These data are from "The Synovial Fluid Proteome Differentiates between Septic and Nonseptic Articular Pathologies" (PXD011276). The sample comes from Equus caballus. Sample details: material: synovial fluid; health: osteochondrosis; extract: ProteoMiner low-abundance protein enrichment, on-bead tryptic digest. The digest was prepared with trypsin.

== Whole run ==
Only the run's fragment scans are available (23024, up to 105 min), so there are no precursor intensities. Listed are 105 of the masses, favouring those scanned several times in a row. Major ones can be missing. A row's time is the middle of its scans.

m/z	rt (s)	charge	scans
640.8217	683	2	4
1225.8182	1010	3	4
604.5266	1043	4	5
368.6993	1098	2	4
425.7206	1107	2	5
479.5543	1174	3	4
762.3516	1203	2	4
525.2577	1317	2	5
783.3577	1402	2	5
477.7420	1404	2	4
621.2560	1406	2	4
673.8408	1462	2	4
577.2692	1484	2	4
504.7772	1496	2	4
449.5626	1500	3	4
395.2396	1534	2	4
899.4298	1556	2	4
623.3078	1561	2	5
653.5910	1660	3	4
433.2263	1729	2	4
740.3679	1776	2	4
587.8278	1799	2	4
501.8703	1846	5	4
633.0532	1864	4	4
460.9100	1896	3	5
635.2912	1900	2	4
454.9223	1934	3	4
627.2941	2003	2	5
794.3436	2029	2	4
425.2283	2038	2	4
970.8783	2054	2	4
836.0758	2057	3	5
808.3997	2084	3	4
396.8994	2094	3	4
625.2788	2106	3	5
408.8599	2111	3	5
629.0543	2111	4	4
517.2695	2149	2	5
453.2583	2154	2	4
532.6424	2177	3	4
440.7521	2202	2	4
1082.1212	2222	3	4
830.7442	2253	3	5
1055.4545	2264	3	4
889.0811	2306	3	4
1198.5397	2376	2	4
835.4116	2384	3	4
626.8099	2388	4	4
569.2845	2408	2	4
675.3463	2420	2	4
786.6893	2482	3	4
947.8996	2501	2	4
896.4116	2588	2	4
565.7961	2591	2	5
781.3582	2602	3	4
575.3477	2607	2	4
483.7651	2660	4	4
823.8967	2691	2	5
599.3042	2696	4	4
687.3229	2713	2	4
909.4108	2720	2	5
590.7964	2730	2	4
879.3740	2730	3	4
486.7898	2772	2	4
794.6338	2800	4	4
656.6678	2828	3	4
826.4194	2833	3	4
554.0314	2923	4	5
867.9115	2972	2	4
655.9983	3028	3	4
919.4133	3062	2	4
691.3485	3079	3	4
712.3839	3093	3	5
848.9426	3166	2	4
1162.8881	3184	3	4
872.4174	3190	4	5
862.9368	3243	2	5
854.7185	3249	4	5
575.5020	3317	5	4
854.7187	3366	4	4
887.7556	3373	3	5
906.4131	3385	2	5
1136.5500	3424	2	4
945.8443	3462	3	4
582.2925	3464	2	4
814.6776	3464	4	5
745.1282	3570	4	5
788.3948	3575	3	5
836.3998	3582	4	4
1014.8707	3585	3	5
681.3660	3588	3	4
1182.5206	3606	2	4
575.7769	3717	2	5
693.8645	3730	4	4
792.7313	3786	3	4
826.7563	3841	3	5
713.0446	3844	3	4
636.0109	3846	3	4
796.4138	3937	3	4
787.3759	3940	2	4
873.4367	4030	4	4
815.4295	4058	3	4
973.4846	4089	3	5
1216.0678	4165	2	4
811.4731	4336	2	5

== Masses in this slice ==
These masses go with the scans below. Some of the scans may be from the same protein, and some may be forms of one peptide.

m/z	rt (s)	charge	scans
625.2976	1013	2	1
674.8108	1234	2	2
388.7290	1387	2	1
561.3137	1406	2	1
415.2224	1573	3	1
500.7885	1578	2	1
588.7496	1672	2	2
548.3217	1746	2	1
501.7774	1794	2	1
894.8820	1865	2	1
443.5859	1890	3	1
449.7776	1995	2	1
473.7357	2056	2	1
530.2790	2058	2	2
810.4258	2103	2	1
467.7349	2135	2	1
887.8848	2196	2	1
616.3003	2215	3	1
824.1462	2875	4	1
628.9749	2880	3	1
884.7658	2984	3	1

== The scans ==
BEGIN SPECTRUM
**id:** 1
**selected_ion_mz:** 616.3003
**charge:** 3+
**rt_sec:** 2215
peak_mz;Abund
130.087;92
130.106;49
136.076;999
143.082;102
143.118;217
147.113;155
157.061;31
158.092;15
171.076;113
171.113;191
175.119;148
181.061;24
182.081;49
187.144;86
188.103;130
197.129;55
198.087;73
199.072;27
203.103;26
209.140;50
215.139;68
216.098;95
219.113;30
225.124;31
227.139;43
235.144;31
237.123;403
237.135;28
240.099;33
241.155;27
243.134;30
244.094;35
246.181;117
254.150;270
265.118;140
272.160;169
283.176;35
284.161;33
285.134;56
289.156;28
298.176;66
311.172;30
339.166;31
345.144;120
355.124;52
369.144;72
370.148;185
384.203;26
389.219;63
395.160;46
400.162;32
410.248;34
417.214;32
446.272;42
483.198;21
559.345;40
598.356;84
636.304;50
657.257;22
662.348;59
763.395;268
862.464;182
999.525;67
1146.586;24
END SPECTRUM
Peak annotations:
- y1 +R, 175.119
- y4 +TAV, 446.272
- y6 +SE, 662.348
- y7 +T, 763.395
- y8 +V, 862.464
- y9 +H, 999.525
- y10 +F, 1146.586
- b2 +NT, 216.098
- y1-NH3, 158.092
- b2-H2O, 198.087
- b2-NH3, 199.072
- b3-H2O, 311.172
- a2, 188.103
Possible sequences:
1. NTLEQDFHVTSETAVR - almost certain, 99%

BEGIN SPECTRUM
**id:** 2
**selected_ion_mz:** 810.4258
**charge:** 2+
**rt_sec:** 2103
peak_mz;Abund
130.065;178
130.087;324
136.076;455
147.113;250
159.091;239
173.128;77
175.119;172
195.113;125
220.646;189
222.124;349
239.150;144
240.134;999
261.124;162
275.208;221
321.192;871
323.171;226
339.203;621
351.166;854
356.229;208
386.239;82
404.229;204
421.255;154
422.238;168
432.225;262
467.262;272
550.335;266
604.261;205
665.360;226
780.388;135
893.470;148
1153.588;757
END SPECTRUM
Peak annotations:
- y1 +K, 147.113
- y2 +K, 275.208
- y4 +FQ, 550.335
- y5 +D, 665.360
- y6 +D, 780.388
- y7 +L, 893.470
- y9 +PY, 1153.588
- b2 +[Gln->pyro-Glu]-QK, 240.134
- b3 +V, 339.203
- b4 +Q, 467.262
- y1-NH3, 130.087
- y3-NH3, 386.239
- b2-H2O, 222.124
- b3-H2O, 321.192
- internal PY, 261.124
- internal KVQ, 356.229
- internal FQK, 404.229
- internal PYLDD, 604.261
- Imm-Y, 136.076
Possible sequences:
1. [Gln->pyro-Glu]-QKVQPYLDDFQKK - almost certain, 99%

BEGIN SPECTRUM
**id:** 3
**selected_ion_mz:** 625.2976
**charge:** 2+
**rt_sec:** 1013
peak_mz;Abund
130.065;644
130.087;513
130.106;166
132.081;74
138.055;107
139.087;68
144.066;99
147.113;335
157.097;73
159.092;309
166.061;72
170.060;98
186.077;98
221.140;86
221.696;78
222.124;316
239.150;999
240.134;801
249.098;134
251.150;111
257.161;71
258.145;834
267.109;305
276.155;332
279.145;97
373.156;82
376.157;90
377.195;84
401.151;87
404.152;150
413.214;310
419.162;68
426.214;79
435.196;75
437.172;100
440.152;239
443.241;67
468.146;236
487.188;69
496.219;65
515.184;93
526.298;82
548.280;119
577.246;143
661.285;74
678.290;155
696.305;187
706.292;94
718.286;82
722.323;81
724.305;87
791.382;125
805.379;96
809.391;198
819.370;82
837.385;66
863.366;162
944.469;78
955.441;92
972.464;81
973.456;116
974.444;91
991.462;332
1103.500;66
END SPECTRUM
Peak annotations:
- y1 +K, 147.113
- y2 +E, 276.155
- y3 +H, 413.214
- y4 +L, 526.298
- b2 +QK, 257.161
- b3 +W, 443.241
- b5 +QE[Cation:Al], 724.305
- b6 +L, 837.385
- b7 +H, 974.444
- b8 +E, 1103.500
- y1-NH3, 130.087
- y2-H2O, 258.145
- y5-H2O, 661.285
- b2-H2O, 239.150
- b2-NH3, 240.134
- b3-NH3, 426.214
- b5-H2O, 706.292
- b6-H2O, 819.370
- a5, 696.305
- a6, 809.391
- internal HE-H2O, 249.098
- internal LH, 251.150
- internal HE, 267.109
- internal E[Cation:Al]LH, 404.152
- internal WQE[Cation:Al], 468.146
- Imm-W, 159.092
Possible sequences:
1. QKWQELHEK + an aluminium ion in place of three protons (+23.958 Da) (site open) - highly likely, 90%

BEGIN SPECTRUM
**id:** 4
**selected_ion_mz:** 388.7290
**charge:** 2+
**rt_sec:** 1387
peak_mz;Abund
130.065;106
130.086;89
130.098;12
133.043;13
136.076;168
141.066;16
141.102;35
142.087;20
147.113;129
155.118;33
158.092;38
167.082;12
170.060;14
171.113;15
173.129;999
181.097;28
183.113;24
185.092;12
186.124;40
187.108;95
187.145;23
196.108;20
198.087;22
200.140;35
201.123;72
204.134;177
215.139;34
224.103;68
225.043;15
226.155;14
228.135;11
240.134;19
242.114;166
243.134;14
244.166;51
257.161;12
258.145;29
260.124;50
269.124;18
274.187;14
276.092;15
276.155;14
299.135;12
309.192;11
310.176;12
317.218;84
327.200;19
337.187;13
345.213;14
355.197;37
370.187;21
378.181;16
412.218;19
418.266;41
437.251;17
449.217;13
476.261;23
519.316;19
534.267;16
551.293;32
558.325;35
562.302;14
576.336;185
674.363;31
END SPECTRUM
Peak annotations:
- y1 +K, 147.113
- y2 +G, 204.134
- y3 +L, 317.218
- y4 +T, 418.266
- y5 +T, 519.316
- y6 +G, 576.336
- y7²⁺ +L, 345.213
- b2 +SL, 201.123
- b3 +G, 258.145
- y1-NH3, 130.086
- y2-H2O, 186.124
- y2-NH3, 187.108
- y6-H2O, 558.325
- b2-H2O, 183.113
- b3-H2O, 240.134
- a2, 173.129
- internal LG, 171.113
- internal TL-CO, 187.145
- internal TL, 215.139
- internal GTT-H2O, 242.114
- internal GTT, 260.124
Possible sequences:
1. SLGTTLGK - almost certain, 99%

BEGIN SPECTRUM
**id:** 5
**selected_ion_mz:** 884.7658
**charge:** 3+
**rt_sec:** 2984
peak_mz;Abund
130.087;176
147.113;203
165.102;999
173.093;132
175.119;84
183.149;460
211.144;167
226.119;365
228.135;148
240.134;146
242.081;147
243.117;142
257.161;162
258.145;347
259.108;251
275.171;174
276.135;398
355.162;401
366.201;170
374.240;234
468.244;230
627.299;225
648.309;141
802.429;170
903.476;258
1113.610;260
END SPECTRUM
Peak annotations:
- y1 +K, 147.113
- y2 +Q, 275.171
- y3 +V, 374.240
- y6²⁺ +EDI, 366.201
- y7 +A, 802.429
- y8 +T, 903.476
- y10 +PL, 1113.610
- b2 +FQ, 276.135
- y1-NH3, 130.087
- y2-H2O, 257.161
- y2-NH3, 258.145
- b2-NH3, 259.108
- internal TA, 173.093
- internal PL-CO, 183.149
- internal PL, 211.144
- internal VQ, 228.135
- internal PLTAED, 627.299
- internal PDGLHQ, 648.309
Possible sequences:
1. FQDDPDGLHQLDGTPLTAEDIVQK - highly likely, 90%

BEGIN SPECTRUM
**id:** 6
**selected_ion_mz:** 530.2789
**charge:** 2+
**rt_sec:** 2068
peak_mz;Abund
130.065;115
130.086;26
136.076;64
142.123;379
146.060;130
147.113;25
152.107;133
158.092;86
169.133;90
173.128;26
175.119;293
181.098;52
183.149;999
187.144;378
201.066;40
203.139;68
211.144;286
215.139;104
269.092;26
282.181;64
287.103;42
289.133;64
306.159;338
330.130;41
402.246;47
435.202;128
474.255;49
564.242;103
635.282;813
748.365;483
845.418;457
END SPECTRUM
Peak annotations:
- y1 +R, 175.119
- y2 +M, 306.159
- y3 +E, 435.202
- y4 +E, 564.242
- y5 +A, 635.282
- y6 +L, 748.365
- y7 +P, 845.418
- b2 +LT, 215.139
- y1-NH3, 158.092
- y2-NH3, 289.133
- a2, 187.144
- internal PL-CO, 183.149
- internal PL, 211.144
- internal PLA, 282.181
- internal AEE, 330.130
Possible sequences:
1. LTPLAEEMR - almost certain, 99%

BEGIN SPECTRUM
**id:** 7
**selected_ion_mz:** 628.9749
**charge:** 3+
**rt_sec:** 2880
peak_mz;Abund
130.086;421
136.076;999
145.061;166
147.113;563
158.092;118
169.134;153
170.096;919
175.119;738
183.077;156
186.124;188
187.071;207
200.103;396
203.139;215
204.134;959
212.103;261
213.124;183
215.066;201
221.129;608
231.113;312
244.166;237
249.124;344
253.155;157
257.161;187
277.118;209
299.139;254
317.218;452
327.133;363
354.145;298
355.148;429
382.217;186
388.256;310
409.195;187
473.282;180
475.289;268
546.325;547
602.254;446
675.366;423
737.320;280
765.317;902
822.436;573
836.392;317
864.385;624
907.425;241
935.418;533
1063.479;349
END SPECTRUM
Peak annotations:
- y1 +K, 147.113
- y2 +G, 204.134
- y3 +L, 317.218
- y4 +A, 388.256
- y5 +S, 475.289
- y6 +A, 546.325
- y7 +E, 675.366
- y8 +F, 822.436
- b5, 602.254
- b6 +Y, 765.317
- b7 +V, 864.385
- b8 +A, 935.418
- b9 +Q, 1063.479
- y1-NH3, 130.086
- y2-H2O, 186.124
- a1, 145.061
- a6, 737.320
- a7, 836.392
- a8, 907.425
- internal AQ, 200.103
- internal FE-CO, 249.124
- internal FE, 277.118
- Imm-Y, 136.076
Possible sequences:
1. [Carbamidomethyl]-DSGREYVAQFEASALGK - more likely than not, 65%

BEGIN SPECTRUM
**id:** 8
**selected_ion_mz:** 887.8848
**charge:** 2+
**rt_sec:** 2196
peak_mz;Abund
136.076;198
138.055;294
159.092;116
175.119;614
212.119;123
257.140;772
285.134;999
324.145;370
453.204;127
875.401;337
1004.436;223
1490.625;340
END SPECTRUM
Peak annotations:
- y1 +R, 175.119
- y7, 875.401
- y8 +E, 1004.436
- y12, 1490.625
- b2 +HF, 285.134
- b3-H2O, 453.204
- a2, 257.140
- Imm-W, 159.092
Possible sequences:
1. HFWQGDEPQSSWDR - highly likely, 90%

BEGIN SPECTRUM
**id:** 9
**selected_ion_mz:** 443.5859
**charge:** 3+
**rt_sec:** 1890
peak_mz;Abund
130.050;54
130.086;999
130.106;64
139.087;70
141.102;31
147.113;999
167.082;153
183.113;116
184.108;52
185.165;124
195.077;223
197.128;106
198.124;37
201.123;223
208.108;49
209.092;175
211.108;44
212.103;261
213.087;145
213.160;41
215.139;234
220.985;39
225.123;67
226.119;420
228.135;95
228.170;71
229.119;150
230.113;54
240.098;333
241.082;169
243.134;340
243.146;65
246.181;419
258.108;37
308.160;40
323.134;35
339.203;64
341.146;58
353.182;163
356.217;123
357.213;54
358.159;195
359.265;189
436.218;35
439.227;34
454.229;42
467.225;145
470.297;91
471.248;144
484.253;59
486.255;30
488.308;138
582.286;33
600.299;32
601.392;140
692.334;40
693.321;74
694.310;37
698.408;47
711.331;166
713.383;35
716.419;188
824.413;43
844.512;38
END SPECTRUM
Peak annotations:
- y1 +K, 147.113
- y2 +V, 246.181
- y3 +L, 359.265
- y4 +E, 488.308
- y5 +L, 601.392
- y6 +D, 716.419
- y7 +K, 844.512
- b2 +QE, 258.108
- y1-NH3, 130.086
- y2-H2O, 228.170
- y4-H2O, 470.297
- y6-H2O, 698.408
- b2-H2O, 240.098
- b2-NH3, 241.082
- b3-H2O, 353.182
- b4-H2O, 467.225
- b6-NH3, 711.331
- b7-NH3, 824.413
- a2, 230.113
- internal LV-CO, 185.165
- internal DL-CO, 201.123
- internal LV, 213.160
- internal EL-CO, 215.139
- internal EL-H2O, 225.123
- internal LN, 228.135
- internal DL, 229.119
- internal EL, 243.134
- internal NK, 243.146
- internal LEL, 356.217
- internal KDL, 357.213
- internal DLE, 358.159
- internal DLEL, 471.248
- internal KDLE, 486.255
Possible sequences:
1. QELNKDLELVK - almost certain, 99%

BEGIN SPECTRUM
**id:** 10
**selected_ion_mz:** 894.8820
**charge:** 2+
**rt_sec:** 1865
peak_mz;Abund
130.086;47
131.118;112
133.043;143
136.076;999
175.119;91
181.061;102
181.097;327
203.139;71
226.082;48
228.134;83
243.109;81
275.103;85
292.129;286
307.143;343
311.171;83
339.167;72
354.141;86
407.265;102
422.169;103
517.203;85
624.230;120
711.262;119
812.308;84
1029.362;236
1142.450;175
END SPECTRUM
Peak annotations:
- y2 +C[Carbamidomethyl]K, 307.143
- y3 +D, 422.169
- y5 +SD, 624.230
- y6 +S, 711.262
- y7 +T, 812.308
- y9 +GC[Carbamidomethyl], 1029.362
- y10 +L, 1142.450
- b2 +YQ, 292.129
- y1-NH3, 130.086
- b2-NH3, 275.103
- b4-NH3, 517.203
- internal NI, 228.134
- internal QN, 243.109
- Imm-C(cam), 133.043
- Imm-Y, 136.076
Possible sequences:
1. YQQNILGC[Carbamidomethyl]TSSDDC[Carbamidomethyl]K - almost certain, 99%

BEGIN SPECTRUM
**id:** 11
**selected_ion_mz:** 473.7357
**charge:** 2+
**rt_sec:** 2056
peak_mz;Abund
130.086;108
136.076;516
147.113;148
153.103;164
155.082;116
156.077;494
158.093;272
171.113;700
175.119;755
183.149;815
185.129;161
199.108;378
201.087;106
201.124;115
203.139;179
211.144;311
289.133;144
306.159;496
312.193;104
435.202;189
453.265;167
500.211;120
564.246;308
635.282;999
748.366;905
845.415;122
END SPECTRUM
Compared with scan 6, the neutral mass is about 113.09 Da lighter. The peaks in common include that scan's y1, y2, y3, y4, y5, y6 and y7.
Peak annotations:
- y1 +R, 175.119
- y2 +M, 306.159
- y3 +E, 435.202
- y4 +E, 564.246
- y5 +A, 635.282
- y6 +L, 748.366
- y7 +P, 845.415
- b2 +TP, 199.108
- b3 +L, 312.193
- y1-NH3, 158.093
- y2-NH3, 289.133
- a2, 171.113
- internal PL-CO, 183.149
- internal LA, 185.129
- internal AE, 201.087
- internal PL, 211.144
Possible sequences:
1. TPLAEEMR - almost certain, 99%

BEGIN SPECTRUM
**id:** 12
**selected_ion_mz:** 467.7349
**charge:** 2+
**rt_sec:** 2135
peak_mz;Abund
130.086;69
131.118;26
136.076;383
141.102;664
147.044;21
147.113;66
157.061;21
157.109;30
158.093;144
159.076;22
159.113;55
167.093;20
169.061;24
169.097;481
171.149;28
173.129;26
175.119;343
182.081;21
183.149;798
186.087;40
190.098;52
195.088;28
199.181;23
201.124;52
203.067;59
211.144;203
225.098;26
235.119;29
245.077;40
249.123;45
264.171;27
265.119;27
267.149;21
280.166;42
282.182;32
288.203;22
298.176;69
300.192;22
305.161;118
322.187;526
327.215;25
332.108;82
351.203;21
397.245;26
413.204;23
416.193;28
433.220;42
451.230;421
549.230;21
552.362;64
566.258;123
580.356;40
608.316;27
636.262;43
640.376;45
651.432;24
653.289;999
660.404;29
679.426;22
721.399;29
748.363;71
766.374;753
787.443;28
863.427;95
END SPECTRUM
Peak annotations:
- y1 +R, 175.119
- y2 +F, 322.187
- y3 +E, 451.230
- y4 +D, 566.258
- y5 +S, 653.289
- y6 +L, 766.374
- y7 +P, 863.427
- b2 +AP, 169.097
- b3 +L, 282.182
- y1-H2O, 157.109
- y1-NH3, 158.093
- y2-NH3, 305.161
- y3-H2O, 433.220
- y4-NH3, 549.230
- y5-NH3, 636.262
- y6-H2O, 748.363
- b3-H2O, 264.171
- b4-H2O, 351.203
- a2, 141.102
- internal LS-CO, 173.129
- internal PL-CO, 183.149
- internal LS, 201.124
- internal SD, 203.067
- internal PL, 211.144
- internal DE, 245.077
- internal PLS-H2O, 280.166
- internal PLS, 298.176
- internal SDE, 332.108
- internal PLSD, 413.204
Possible sequences:
1. APLSDEFR - almost certain, 99%

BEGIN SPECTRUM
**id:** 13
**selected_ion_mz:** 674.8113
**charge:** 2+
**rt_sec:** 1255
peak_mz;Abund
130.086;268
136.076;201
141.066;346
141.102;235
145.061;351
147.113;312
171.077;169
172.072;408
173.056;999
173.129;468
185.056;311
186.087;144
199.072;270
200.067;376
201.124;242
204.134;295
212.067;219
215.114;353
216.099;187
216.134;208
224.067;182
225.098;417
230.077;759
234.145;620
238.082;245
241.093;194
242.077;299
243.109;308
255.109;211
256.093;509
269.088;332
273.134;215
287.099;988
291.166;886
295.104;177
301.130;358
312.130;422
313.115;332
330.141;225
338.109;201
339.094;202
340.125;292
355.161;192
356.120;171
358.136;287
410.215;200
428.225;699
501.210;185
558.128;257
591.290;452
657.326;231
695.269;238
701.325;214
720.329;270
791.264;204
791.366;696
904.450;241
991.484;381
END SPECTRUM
Peak annotations:
- y1 +K, 147.113
- y2 +S, 234.145
- y3 +H[Carbamidomethyl], 428.225
- y4 +Y, 591.290
- y5 +E, 720.329
- y6 +A, 791.366
- y7 +L, 904.450
- y8 +S, 991.484
- b2 +DG, 173.056
- b3 +G, 230.077
- b4 +G, 287.099
- b5 +A, 358.136
- y1-NH3, 130.086
- y2-H2O, 216.134
- y3-H2O, 410.215
- b3-H2O, 212.067
- b4-H2O, 269.088
- b5-H2O, 340.125
- a2, 145.061
- a5, 330.141
- internal GGG, 172.072
- internal SL-CO, 173.129
- internal GGA, 186.087
- internal SL, 201.124
- internal GAS, 216.099
- internal GGGA, 243.109
- Imm-Y, 136.076
Possible sequences:
1. DGGGASLAEYH[Carbamidomethyl]SK - more likely than not, 75%

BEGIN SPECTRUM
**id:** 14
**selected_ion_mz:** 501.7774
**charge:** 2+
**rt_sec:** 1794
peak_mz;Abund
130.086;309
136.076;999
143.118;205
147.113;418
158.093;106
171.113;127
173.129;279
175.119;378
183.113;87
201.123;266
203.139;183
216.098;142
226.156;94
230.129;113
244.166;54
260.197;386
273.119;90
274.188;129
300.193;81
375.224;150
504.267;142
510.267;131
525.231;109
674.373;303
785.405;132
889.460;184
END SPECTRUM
Peak annotations:
- y1 +K, 147.113
- y2 +L, 260.197
- y3 +D, 375.224
- y4 +E, 504.267
- y6 +GL, 674.373
- y8 +SQ, 889.460
- b2 +IS, 201.123
- y1-NH3, 130.086
- y7-NH3, 785.405
- b2-H2O, 183.113
- a2, 173.129
- internal GL-CO, 143.118
- internal GL, 171.113
- internal SQ, 216.098
- internal SQG, 273.119
Possible sequences:
1. ISQGLEDLK - almost certain, 99%

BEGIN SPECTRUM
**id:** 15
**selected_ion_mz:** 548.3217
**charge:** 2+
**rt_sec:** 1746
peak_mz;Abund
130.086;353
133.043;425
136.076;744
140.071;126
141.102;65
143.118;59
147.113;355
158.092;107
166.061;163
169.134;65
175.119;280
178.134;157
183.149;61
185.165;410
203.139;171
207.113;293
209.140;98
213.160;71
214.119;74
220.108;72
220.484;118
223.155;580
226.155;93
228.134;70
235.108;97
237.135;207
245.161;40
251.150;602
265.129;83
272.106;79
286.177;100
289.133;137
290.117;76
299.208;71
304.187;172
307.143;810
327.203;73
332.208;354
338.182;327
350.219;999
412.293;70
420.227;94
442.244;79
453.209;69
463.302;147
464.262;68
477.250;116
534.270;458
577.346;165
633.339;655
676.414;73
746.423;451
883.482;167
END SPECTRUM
Peak annotations:
- y1 +K, 147.113
- y2 +C[Carbamidomethyl], 307.143
- y3 +L, 420.227
- y4 +G, 477.250
- y5 +G, 534.270
- y6 +V, 633.339
- y7 +L, 746.423
- y8 +H, 883.482
- y8²⁺, 442.244
- b2 +IV, 213.160
- b3 +H, 350.219
- b4 +L, 463.302
- b7 +VGG, 676.414
- y1-NH3, 130.086
- y2-H2O, 289.133
- y2-NH3, 290.117
- b3-H2O, 332.208
- a2, 185.165
- internal VH-CO, 209.140
- internal VGG, 214.119
- internal HL-CO, 223.155
- internal GGL, 228.134
- internal VH, 237.135
- internal HL, 251.150
- internal LVGG, 327.203
- Imm-C(cam), 133.043
Possible sequences:
1. IVHLVGGLC[Carbamidomethyl]K - almost certain, 99%

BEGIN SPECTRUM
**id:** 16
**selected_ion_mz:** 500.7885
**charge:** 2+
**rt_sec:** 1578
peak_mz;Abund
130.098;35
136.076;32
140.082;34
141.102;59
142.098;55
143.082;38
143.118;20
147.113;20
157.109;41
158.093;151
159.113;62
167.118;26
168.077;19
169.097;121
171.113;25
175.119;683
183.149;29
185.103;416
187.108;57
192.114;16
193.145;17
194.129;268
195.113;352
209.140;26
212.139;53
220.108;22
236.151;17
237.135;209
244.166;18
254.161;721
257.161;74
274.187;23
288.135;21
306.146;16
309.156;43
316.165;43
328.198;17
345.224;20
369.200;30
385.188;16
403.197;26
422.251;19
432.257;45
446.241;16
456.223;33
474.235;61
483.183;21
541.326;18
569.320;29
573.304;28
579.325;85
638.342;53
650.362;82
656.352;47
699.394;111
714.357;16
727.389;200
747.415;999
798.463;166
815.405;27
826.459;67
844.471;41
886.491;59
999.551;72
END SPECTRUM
Peak annotations:
- y1 +R, 175.119
- y2 +V, 274.187
- y3 +A, 345.224
- y4 +S, 432.257
- y5 +F, 579.325
- y6 +A, 650.362
- y7 +P, 747.415
- b2 +PR, 254.161
- b4 +PA, 422.251
- b5 +F, 569.320
- b6 +S, 656.352
- b7 +A, 727.389
- b8 +V, 826.459
- y1-H2O, 157.109
- y1-NH3, 158.093
- y2-NH3, 257.161
- y3-NH3, 328.198
- y8-NH3, 886.491
- b2-H2O, 236.151
- b2-NH3, 237.135
- b6-H2O, 638.342
- a5, 541.326
- a7, 699.394
- a8, 798.463
- internal PA-CO, 141.102
- internal AV-CO, 143.118
- internal PA, 169.097
- internal AV, 171.113
- internal AFS-H2O, 288.135
- internal AFS, 306.146
- internal PAF, 316.165
- internal PAFS, 403.197
- internal PAFSA, 474.235
- internal PAFSAV, 573.304
Possible sequences:
1. PRPAFSAVR - almost certain, 99%

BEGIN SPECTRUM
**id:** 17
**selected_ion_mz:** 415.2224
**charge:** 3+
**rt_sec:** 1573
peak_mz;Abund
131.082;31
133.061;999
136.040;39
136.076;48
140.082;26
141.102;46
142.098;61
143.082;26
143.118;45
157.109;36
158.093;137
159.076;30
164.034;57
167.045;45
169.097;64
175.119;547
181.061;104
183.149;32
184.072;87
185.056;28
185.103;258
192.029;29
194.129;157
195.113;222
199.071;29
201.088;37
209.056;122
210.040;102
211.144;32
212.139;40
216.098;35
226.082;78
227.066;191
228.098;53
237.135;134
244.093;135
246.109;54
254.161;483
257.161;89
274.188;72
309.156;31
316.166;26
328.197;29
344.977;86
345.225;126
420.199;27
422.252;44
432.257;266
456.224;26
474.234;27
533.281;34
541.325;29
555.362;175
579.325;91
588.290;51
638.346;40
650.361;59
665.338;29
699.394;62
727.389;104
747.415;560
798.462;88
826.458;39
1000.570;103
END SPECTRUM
Relative to scan 16, this peptide measures about 243.08 Da heavier. Shared peaks include that scan's y1, y2, y3, y4, y5, y6 and y7. Shifted by that mass: that scan's b4 to 665.338 (b6 here).
Peak annotations:
- y1 +R, 175.119
- y2 +V, 274.188
- y3 +A, 345.225
- y4 +S, 432.257
- y5 +F, 579.325
- y6 +A, 650.361
- y7 +P, 747.415
- y9 +PR, 1000.570
- b2 +DQ, 244.093
- b6, 665.338
- y1-H2O, 157.109
- y1-NH3, 158.093
- y2-NH3, 257.161
- y3-NH3, 328.197
- b2-H2O, 226.082
- b2-NH3, 227.066
- a2, 216.098
- internal PAF, 316.166
- internal PRPA, 422.252
- internal PAFSA, 474.234
Possible sequences:
1. DQPRPAFSAVR - almost certain, 99%

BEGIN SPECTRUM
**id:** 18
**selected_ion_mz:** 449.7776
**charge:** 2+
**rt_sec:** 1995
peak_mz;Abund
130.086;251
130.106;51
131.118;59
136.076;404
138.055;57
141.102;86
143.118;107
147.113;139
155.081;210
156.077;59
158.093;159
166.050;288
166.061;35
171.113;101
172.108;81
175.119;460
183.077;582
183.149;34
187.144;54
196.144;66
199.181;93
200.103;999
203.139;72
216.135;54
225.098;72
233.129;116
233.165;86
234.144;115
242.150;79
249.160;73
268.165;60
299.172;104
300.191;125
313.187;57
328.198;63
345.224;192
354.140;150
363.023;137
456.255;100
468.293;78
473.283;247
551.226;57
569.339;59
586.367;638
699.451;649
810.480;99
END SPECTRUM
Peak annotations:
- y1 +R, 175.119
- y3 +GL, 345.224
- y4 +Q, 473.283
- y5 +L, 586.367
- y6 +I, 699.451
- b2 +AQ, 200.103
- b3 +I, 313.187
- y1-NH3, 158.093
- y3-NH3, 328.198
- y4-NH3, 456.255
- y5-NH3, 569.339
- y7-NH3, 810.480
- b2-NH3, 183.077
- a2, 172.108
- internal GL-CO, 143.118
- internal GL, 171.113
- internal QI, 242.150
- internal LQG, 299.172
Possible sequences:
1. AQILQGLR - almost certain, 99%

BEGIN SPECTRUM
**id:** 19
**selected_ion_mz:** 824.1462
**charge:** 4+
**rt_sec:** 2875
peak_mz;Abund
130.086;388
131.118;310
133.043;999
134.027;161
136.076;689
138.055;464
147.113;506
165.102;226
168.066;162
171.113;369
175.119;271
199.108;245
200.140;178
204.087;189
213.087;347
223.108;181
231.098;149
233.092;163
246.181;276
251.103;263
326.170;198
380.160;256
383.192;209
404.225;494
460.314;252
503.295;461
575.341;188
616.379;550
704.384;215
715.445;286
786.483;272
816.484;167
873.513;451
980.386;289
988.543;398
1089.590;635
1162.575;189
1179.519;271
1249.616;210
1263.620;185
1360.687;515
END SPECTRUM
Peak annotations:
- y1 +K, 147.113
- y2 +V, 246.181
- y4 +TL, 460.314
- y5 +D, 575.341
- y6 +Q[Deamidated], 704.384
- y10, 1162.575
- y11 +T, 1263.620
- y12 +P, 1360.687
- b2 +KA, 200.140
- b12, 1179.519
- y1-NH3, 130.086
- internal PDL, 326.170
- internal PDLG, 383.192
- Imm-C(cam), 133.043
Possible sequences:
1. KAPDAGGC[Carbamidomethyl]VHADPDLGVLC[Carbamidomethyl]PTGC[Carbamidomethyl]QLQ[Deamidated]DTLVK - about even, 50%
2. KAPDAGGC[Carbamidomethyl]VHADPDLGVLC[Carbamidomethyl]PTGC[Carbamidomethyl]Q[Deamidated]LQDTLVK - about even, 40%
The doubt is over which residue is modified.

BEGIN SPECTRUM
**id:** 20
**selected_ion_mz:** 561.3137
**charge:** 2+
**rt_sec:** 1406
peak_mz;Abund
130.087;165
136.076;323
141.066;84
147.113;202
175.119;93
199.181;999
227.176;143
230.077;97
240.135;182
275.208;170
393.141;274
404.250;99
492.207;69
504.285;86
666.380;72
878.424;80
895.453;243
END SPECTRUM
Peak annotations:
- y1 +K, 147.113
- y2 +K, 275.208
- y3 +E, 404.250
- y5 +YV, 666.380
- y7 +ND, 895.453
- b2 +LI, 227.176
- y1-NH3, 130.087
- y7-NH3, 878.424
- a2, 199.181
- internal ND, 230.077
- internal NDY, 393.141
- internal NDYV, 492.207
- Imm-Y, 136.076
Possible sequences:
1. LINDYVEKK - almost certain, 99%

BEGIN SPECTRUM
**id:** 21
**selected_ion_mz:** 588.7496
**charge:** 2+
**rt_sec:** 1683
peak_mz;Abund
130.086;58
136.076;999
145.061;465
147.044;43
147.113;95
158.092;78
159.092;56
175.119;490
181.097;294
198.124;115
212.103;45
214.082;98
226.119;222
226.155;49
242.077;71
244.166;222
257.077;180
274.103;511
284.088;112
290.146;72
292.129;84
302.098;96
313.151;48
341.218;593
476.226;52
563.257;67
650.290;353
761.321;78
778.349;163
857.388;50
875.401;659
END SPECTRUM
Peak annotations:
- y1 +R, 175.119
- y2 +D, 290.146
- y3 +W, 476.226
- y4 +S, 563.257
- y5 +S, 650.290
- y6 +Q, 778.349
- y7 +P, 875.401
- b3 +GDE, 302.098
- y1-NH3, 158.092
- y6-NH3, 761.321
- y7-H2O, 857.388
- b3-H2O, 284.088
- a2, 145.061
- a3, 274.103
- internal PQ-CO, 198.124
- internal PQ, 226.119
- internal PQS, 313.151
- Imm-W, 159.092
Possible sequences:
1. GDEPQSSWDR - almost certain, 99%

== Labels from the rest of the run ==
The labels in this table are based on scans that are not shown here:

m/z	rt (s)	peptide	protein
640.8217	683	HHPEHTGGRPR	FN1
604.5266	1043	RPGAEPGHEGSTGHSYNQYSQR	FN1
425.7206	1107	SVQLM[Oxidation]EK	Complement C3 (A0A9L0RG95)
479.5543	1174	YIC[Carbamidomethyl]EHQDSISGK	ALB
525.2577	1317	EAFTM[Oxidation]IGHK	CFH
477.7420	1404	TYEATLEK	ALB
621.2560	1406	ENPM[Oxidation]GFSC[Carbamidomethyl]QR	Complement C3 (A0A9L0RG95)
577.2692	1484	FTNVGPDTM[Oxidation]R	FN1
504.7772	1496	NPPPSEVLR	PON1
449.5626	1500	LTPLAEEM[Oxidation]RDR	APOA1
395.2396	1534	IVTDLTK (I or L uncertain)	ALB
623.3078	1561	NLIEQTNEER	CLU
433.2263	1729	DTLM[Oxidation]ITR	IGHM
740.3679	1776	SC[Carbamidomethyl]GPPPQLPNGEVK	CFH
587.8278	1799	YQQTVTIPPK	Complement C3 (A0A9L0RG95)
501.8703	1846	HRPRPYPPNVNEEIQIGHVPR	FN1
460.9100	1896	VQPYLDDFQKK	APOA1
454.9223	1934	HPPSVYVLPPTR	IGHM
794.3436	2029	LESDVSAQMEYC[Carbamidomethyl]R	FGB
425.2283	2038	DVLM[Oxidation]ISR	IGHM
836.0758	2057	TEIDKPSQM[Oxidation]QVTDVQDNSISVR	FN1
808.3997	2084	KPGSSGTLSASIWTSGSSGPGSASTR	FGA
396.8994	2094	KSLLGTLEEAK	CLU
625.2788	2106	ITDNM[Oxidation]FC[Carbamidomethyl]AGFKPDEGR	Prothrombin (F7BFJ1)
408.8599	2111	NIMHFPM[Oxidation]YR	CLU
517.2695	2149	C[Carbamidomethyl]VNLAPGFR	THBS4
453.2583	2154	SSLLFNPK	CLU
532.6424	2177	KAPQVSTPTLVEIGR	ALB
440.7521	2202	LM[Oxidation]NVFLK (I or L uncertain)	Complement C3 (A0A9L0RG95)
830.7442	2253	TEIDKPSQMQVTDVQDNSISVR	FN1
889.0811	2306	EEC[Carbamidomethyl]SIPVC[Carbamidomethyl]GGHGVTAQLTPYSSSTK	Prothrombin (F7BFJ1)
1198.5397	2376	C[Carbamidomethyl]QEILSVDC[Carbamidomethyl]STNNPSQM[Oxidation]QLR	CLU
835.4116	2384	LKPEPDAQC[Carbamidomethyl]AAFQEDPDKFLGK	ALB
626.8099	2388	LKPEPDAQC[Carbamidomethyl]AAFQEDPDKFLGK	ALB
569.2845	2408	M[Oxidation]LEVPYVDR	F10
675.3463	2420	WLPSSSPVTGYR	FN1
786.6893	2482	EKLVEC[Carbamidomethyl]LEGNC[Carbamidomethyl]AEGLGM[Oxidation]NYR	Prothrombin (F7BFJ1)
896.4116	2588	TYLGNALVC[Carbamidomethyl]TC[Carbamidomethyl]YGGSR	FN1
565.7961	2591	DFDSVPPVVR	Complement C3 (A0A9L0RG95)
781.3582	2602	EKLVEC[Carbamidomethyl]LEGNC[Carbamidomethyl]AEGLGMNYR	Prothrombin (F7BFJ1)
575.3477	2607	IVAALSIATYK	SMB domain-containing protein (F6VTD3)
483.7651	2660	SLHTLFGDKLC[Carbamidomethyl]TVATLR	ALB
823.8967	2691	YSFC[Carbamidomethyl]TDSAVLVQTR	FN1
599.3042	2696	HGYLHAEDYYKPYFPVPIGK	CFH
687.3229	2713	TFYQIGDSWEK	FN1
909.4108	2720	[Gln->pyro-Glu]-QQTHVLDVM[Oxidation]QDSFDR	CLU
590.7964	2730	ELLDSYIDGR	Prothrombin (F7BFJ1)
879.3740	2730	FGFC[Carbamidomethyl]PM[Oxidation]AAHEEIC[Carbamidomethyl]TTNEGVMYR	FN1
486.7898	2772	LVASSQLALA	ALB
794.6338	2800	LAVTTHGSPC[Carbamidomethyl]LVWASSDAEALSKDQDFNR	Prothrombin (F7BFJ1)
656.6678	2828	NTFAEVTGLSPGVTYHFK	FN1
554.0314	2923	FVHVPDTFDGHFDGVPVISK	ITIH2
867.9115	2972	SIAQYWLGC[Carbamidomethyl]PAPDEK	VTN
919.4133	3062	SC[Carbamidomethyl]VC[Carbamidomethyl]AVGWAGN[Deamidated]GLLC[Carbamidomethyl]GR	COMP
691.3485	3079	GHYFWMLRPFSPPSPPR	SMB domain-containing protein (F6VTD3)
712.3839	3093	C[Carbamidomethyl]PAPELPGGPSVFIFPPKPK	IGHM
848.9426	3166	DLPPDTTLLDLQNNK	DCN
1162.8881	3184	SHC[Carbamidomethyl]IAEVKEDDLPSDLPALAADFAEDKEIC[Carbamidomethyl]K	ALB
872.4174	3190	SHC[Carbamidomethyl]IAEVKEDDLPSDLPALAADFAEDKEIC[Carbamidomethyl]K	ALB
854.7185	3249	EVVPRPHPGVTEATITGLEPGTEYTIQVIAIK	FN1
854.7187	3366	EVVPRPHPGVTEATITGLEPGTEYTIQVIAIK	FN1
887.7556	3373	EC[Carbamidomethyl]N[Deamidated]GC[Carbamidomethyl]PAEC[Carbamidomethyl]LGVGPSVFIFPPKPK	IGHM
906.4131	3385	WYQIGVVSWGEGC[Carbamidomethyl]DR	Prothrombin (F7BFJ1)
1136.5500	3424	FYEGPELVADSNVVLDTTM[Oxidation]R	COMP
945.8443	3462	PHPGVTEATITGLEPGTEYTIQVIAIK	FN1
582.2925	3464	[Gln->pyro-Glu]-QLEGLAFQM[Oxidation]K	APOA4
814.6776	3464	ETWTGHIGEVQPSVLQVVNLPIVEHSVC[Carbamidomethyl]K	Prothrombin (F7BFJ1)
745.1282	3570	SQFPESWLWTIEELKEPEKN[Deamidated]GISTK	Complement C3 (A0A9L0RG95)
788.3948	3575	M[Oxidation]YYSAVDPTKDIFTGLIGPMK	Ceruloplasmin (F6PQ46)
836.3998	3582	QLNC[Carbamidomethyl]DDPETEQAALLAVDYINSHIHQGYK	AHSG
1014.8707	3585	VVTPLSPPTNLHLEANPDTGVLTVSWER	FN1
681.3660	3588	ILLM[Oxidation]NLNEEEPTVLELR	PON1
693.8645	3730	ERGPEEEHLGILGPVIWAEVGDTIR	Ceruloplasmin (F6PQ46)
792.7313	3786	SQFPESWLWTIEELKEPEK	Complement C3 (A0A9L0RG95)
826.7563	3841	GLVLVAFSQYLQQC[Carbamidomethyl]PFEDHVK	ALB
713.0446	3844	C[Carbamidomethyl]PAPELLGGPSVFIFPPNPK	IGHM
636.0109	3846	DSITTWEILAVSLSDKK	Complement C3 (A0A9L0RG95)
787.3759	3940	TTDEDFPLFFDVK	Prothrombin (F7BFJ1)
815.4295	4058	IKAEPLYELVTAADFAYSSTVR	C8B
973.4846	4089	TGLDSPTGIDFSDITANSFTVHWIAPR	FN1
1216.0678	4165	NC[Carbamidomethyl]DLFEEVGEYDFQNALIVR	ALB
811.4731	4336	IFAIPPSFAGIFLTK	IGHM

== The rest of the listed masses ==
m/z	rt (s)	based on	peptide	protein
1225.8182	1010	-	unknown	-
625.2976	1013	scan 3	QKWQELHEK, carrying an aluminium ion in place of three protons (+23.958 Da) at an undetermined site	APOA1
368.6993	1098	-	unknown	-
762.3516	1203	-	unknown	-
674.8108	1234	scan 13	DGGGASLAEYH[Carbamidomethyl]SK (uncertain)	APOA1, if the peptide is right
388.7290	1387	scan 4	SLGTTLGK	APOA1
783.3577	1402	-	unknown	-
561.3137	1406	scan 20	LINDYVEKK	SERPINA3
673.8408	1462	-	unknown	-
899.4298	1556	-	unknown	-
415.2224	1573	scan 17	DQPRPAFSAVR	C1QA
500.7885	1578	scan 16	PRPAFSAVR	C1QA
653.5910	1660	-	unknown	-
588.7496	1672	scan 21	GDEPQSSWDR	APOA1
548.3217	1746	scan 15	IVHLVGGLC[Carbamidomethyl]K	SERPINA3
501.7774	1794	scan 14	ISQGLEDLK	ANTXR2
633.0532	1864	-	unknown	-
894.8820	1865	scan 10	YQQNILGC[Carbamidomethyl]TSSDDC[Carbamidomethyl]K	TCN2
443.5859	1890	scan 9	QELNKDLELVK	APOA1
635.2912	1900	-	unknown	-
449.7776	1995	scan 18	AQILQGLR	SERPINA5
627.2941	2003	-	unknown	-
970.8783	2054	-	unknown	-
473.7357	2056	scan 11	TPLAEEMR	APOA1
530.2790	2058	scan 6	LTPLAEEMR	APOA1
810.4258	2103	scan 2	[Gln->pyro-Glu]-QKVQPYLDDFQKK	APOA1
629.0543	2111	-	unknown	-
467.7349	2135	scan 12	APLSDEFR	a variant or close relative of APOA1
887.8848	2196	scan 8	HFWQGDEPQSSWDR	APOA1
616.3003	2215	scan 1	NTLEQDFHVTSETAVR	SERPINA5
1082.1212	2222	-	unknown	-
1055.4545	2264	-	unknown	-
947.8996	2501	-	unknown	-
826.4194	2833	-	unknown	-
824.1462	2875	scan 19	KAPDAGGC[Carbamidomethyl]VHADPDLGVLC[Carbamidomethyl]PTGC[Carbamidomethyl]QLQ[Deamidated]DTLVK (site uncertain)	FGB
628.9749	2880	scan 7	[Carbamidomethyl]-DSGREYVAQFEASALGK (uncertain)	APOA1, if the peptide is right
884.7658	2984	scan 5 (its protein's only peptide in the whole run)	FQDDPDGLHQLDGTPLTAEDIVQK	SCG3 (rests on one peptide)
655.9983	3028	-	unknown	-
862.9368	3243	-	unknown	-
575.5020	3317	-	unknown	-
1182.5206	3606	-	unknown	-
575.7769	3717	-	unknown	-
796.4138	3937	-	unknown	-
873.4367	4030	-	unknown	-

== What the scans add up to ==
- Scans 1 and 18: 2 peptides of Serpin family A member 5 (SERPINA5, F6R5Y2). These scans cover residues 89-96 and 217-232 of its 414 residues.
- Scans 2, 3, 4, 6, 8, 9, 11, 12 and 21: 9 peptides of Apolipoprotein A-I (APOA1, A0A9L0RR06) or of its close relatives. Scans 7 and 13 may belong here too.
- Scans 15 and 20: 2 peptides of Serpin family A member 3 (SERPINA3, F6ZLR1). These scans cover residues 229-237 and 242-251 of its 474 residues.
- Scans 16 and 17: 2 peptides of Complement C1q subcomponent subunit A (C1QA, A0A9L0RPF6). These scans cover residues 186-196 of its 318 residues.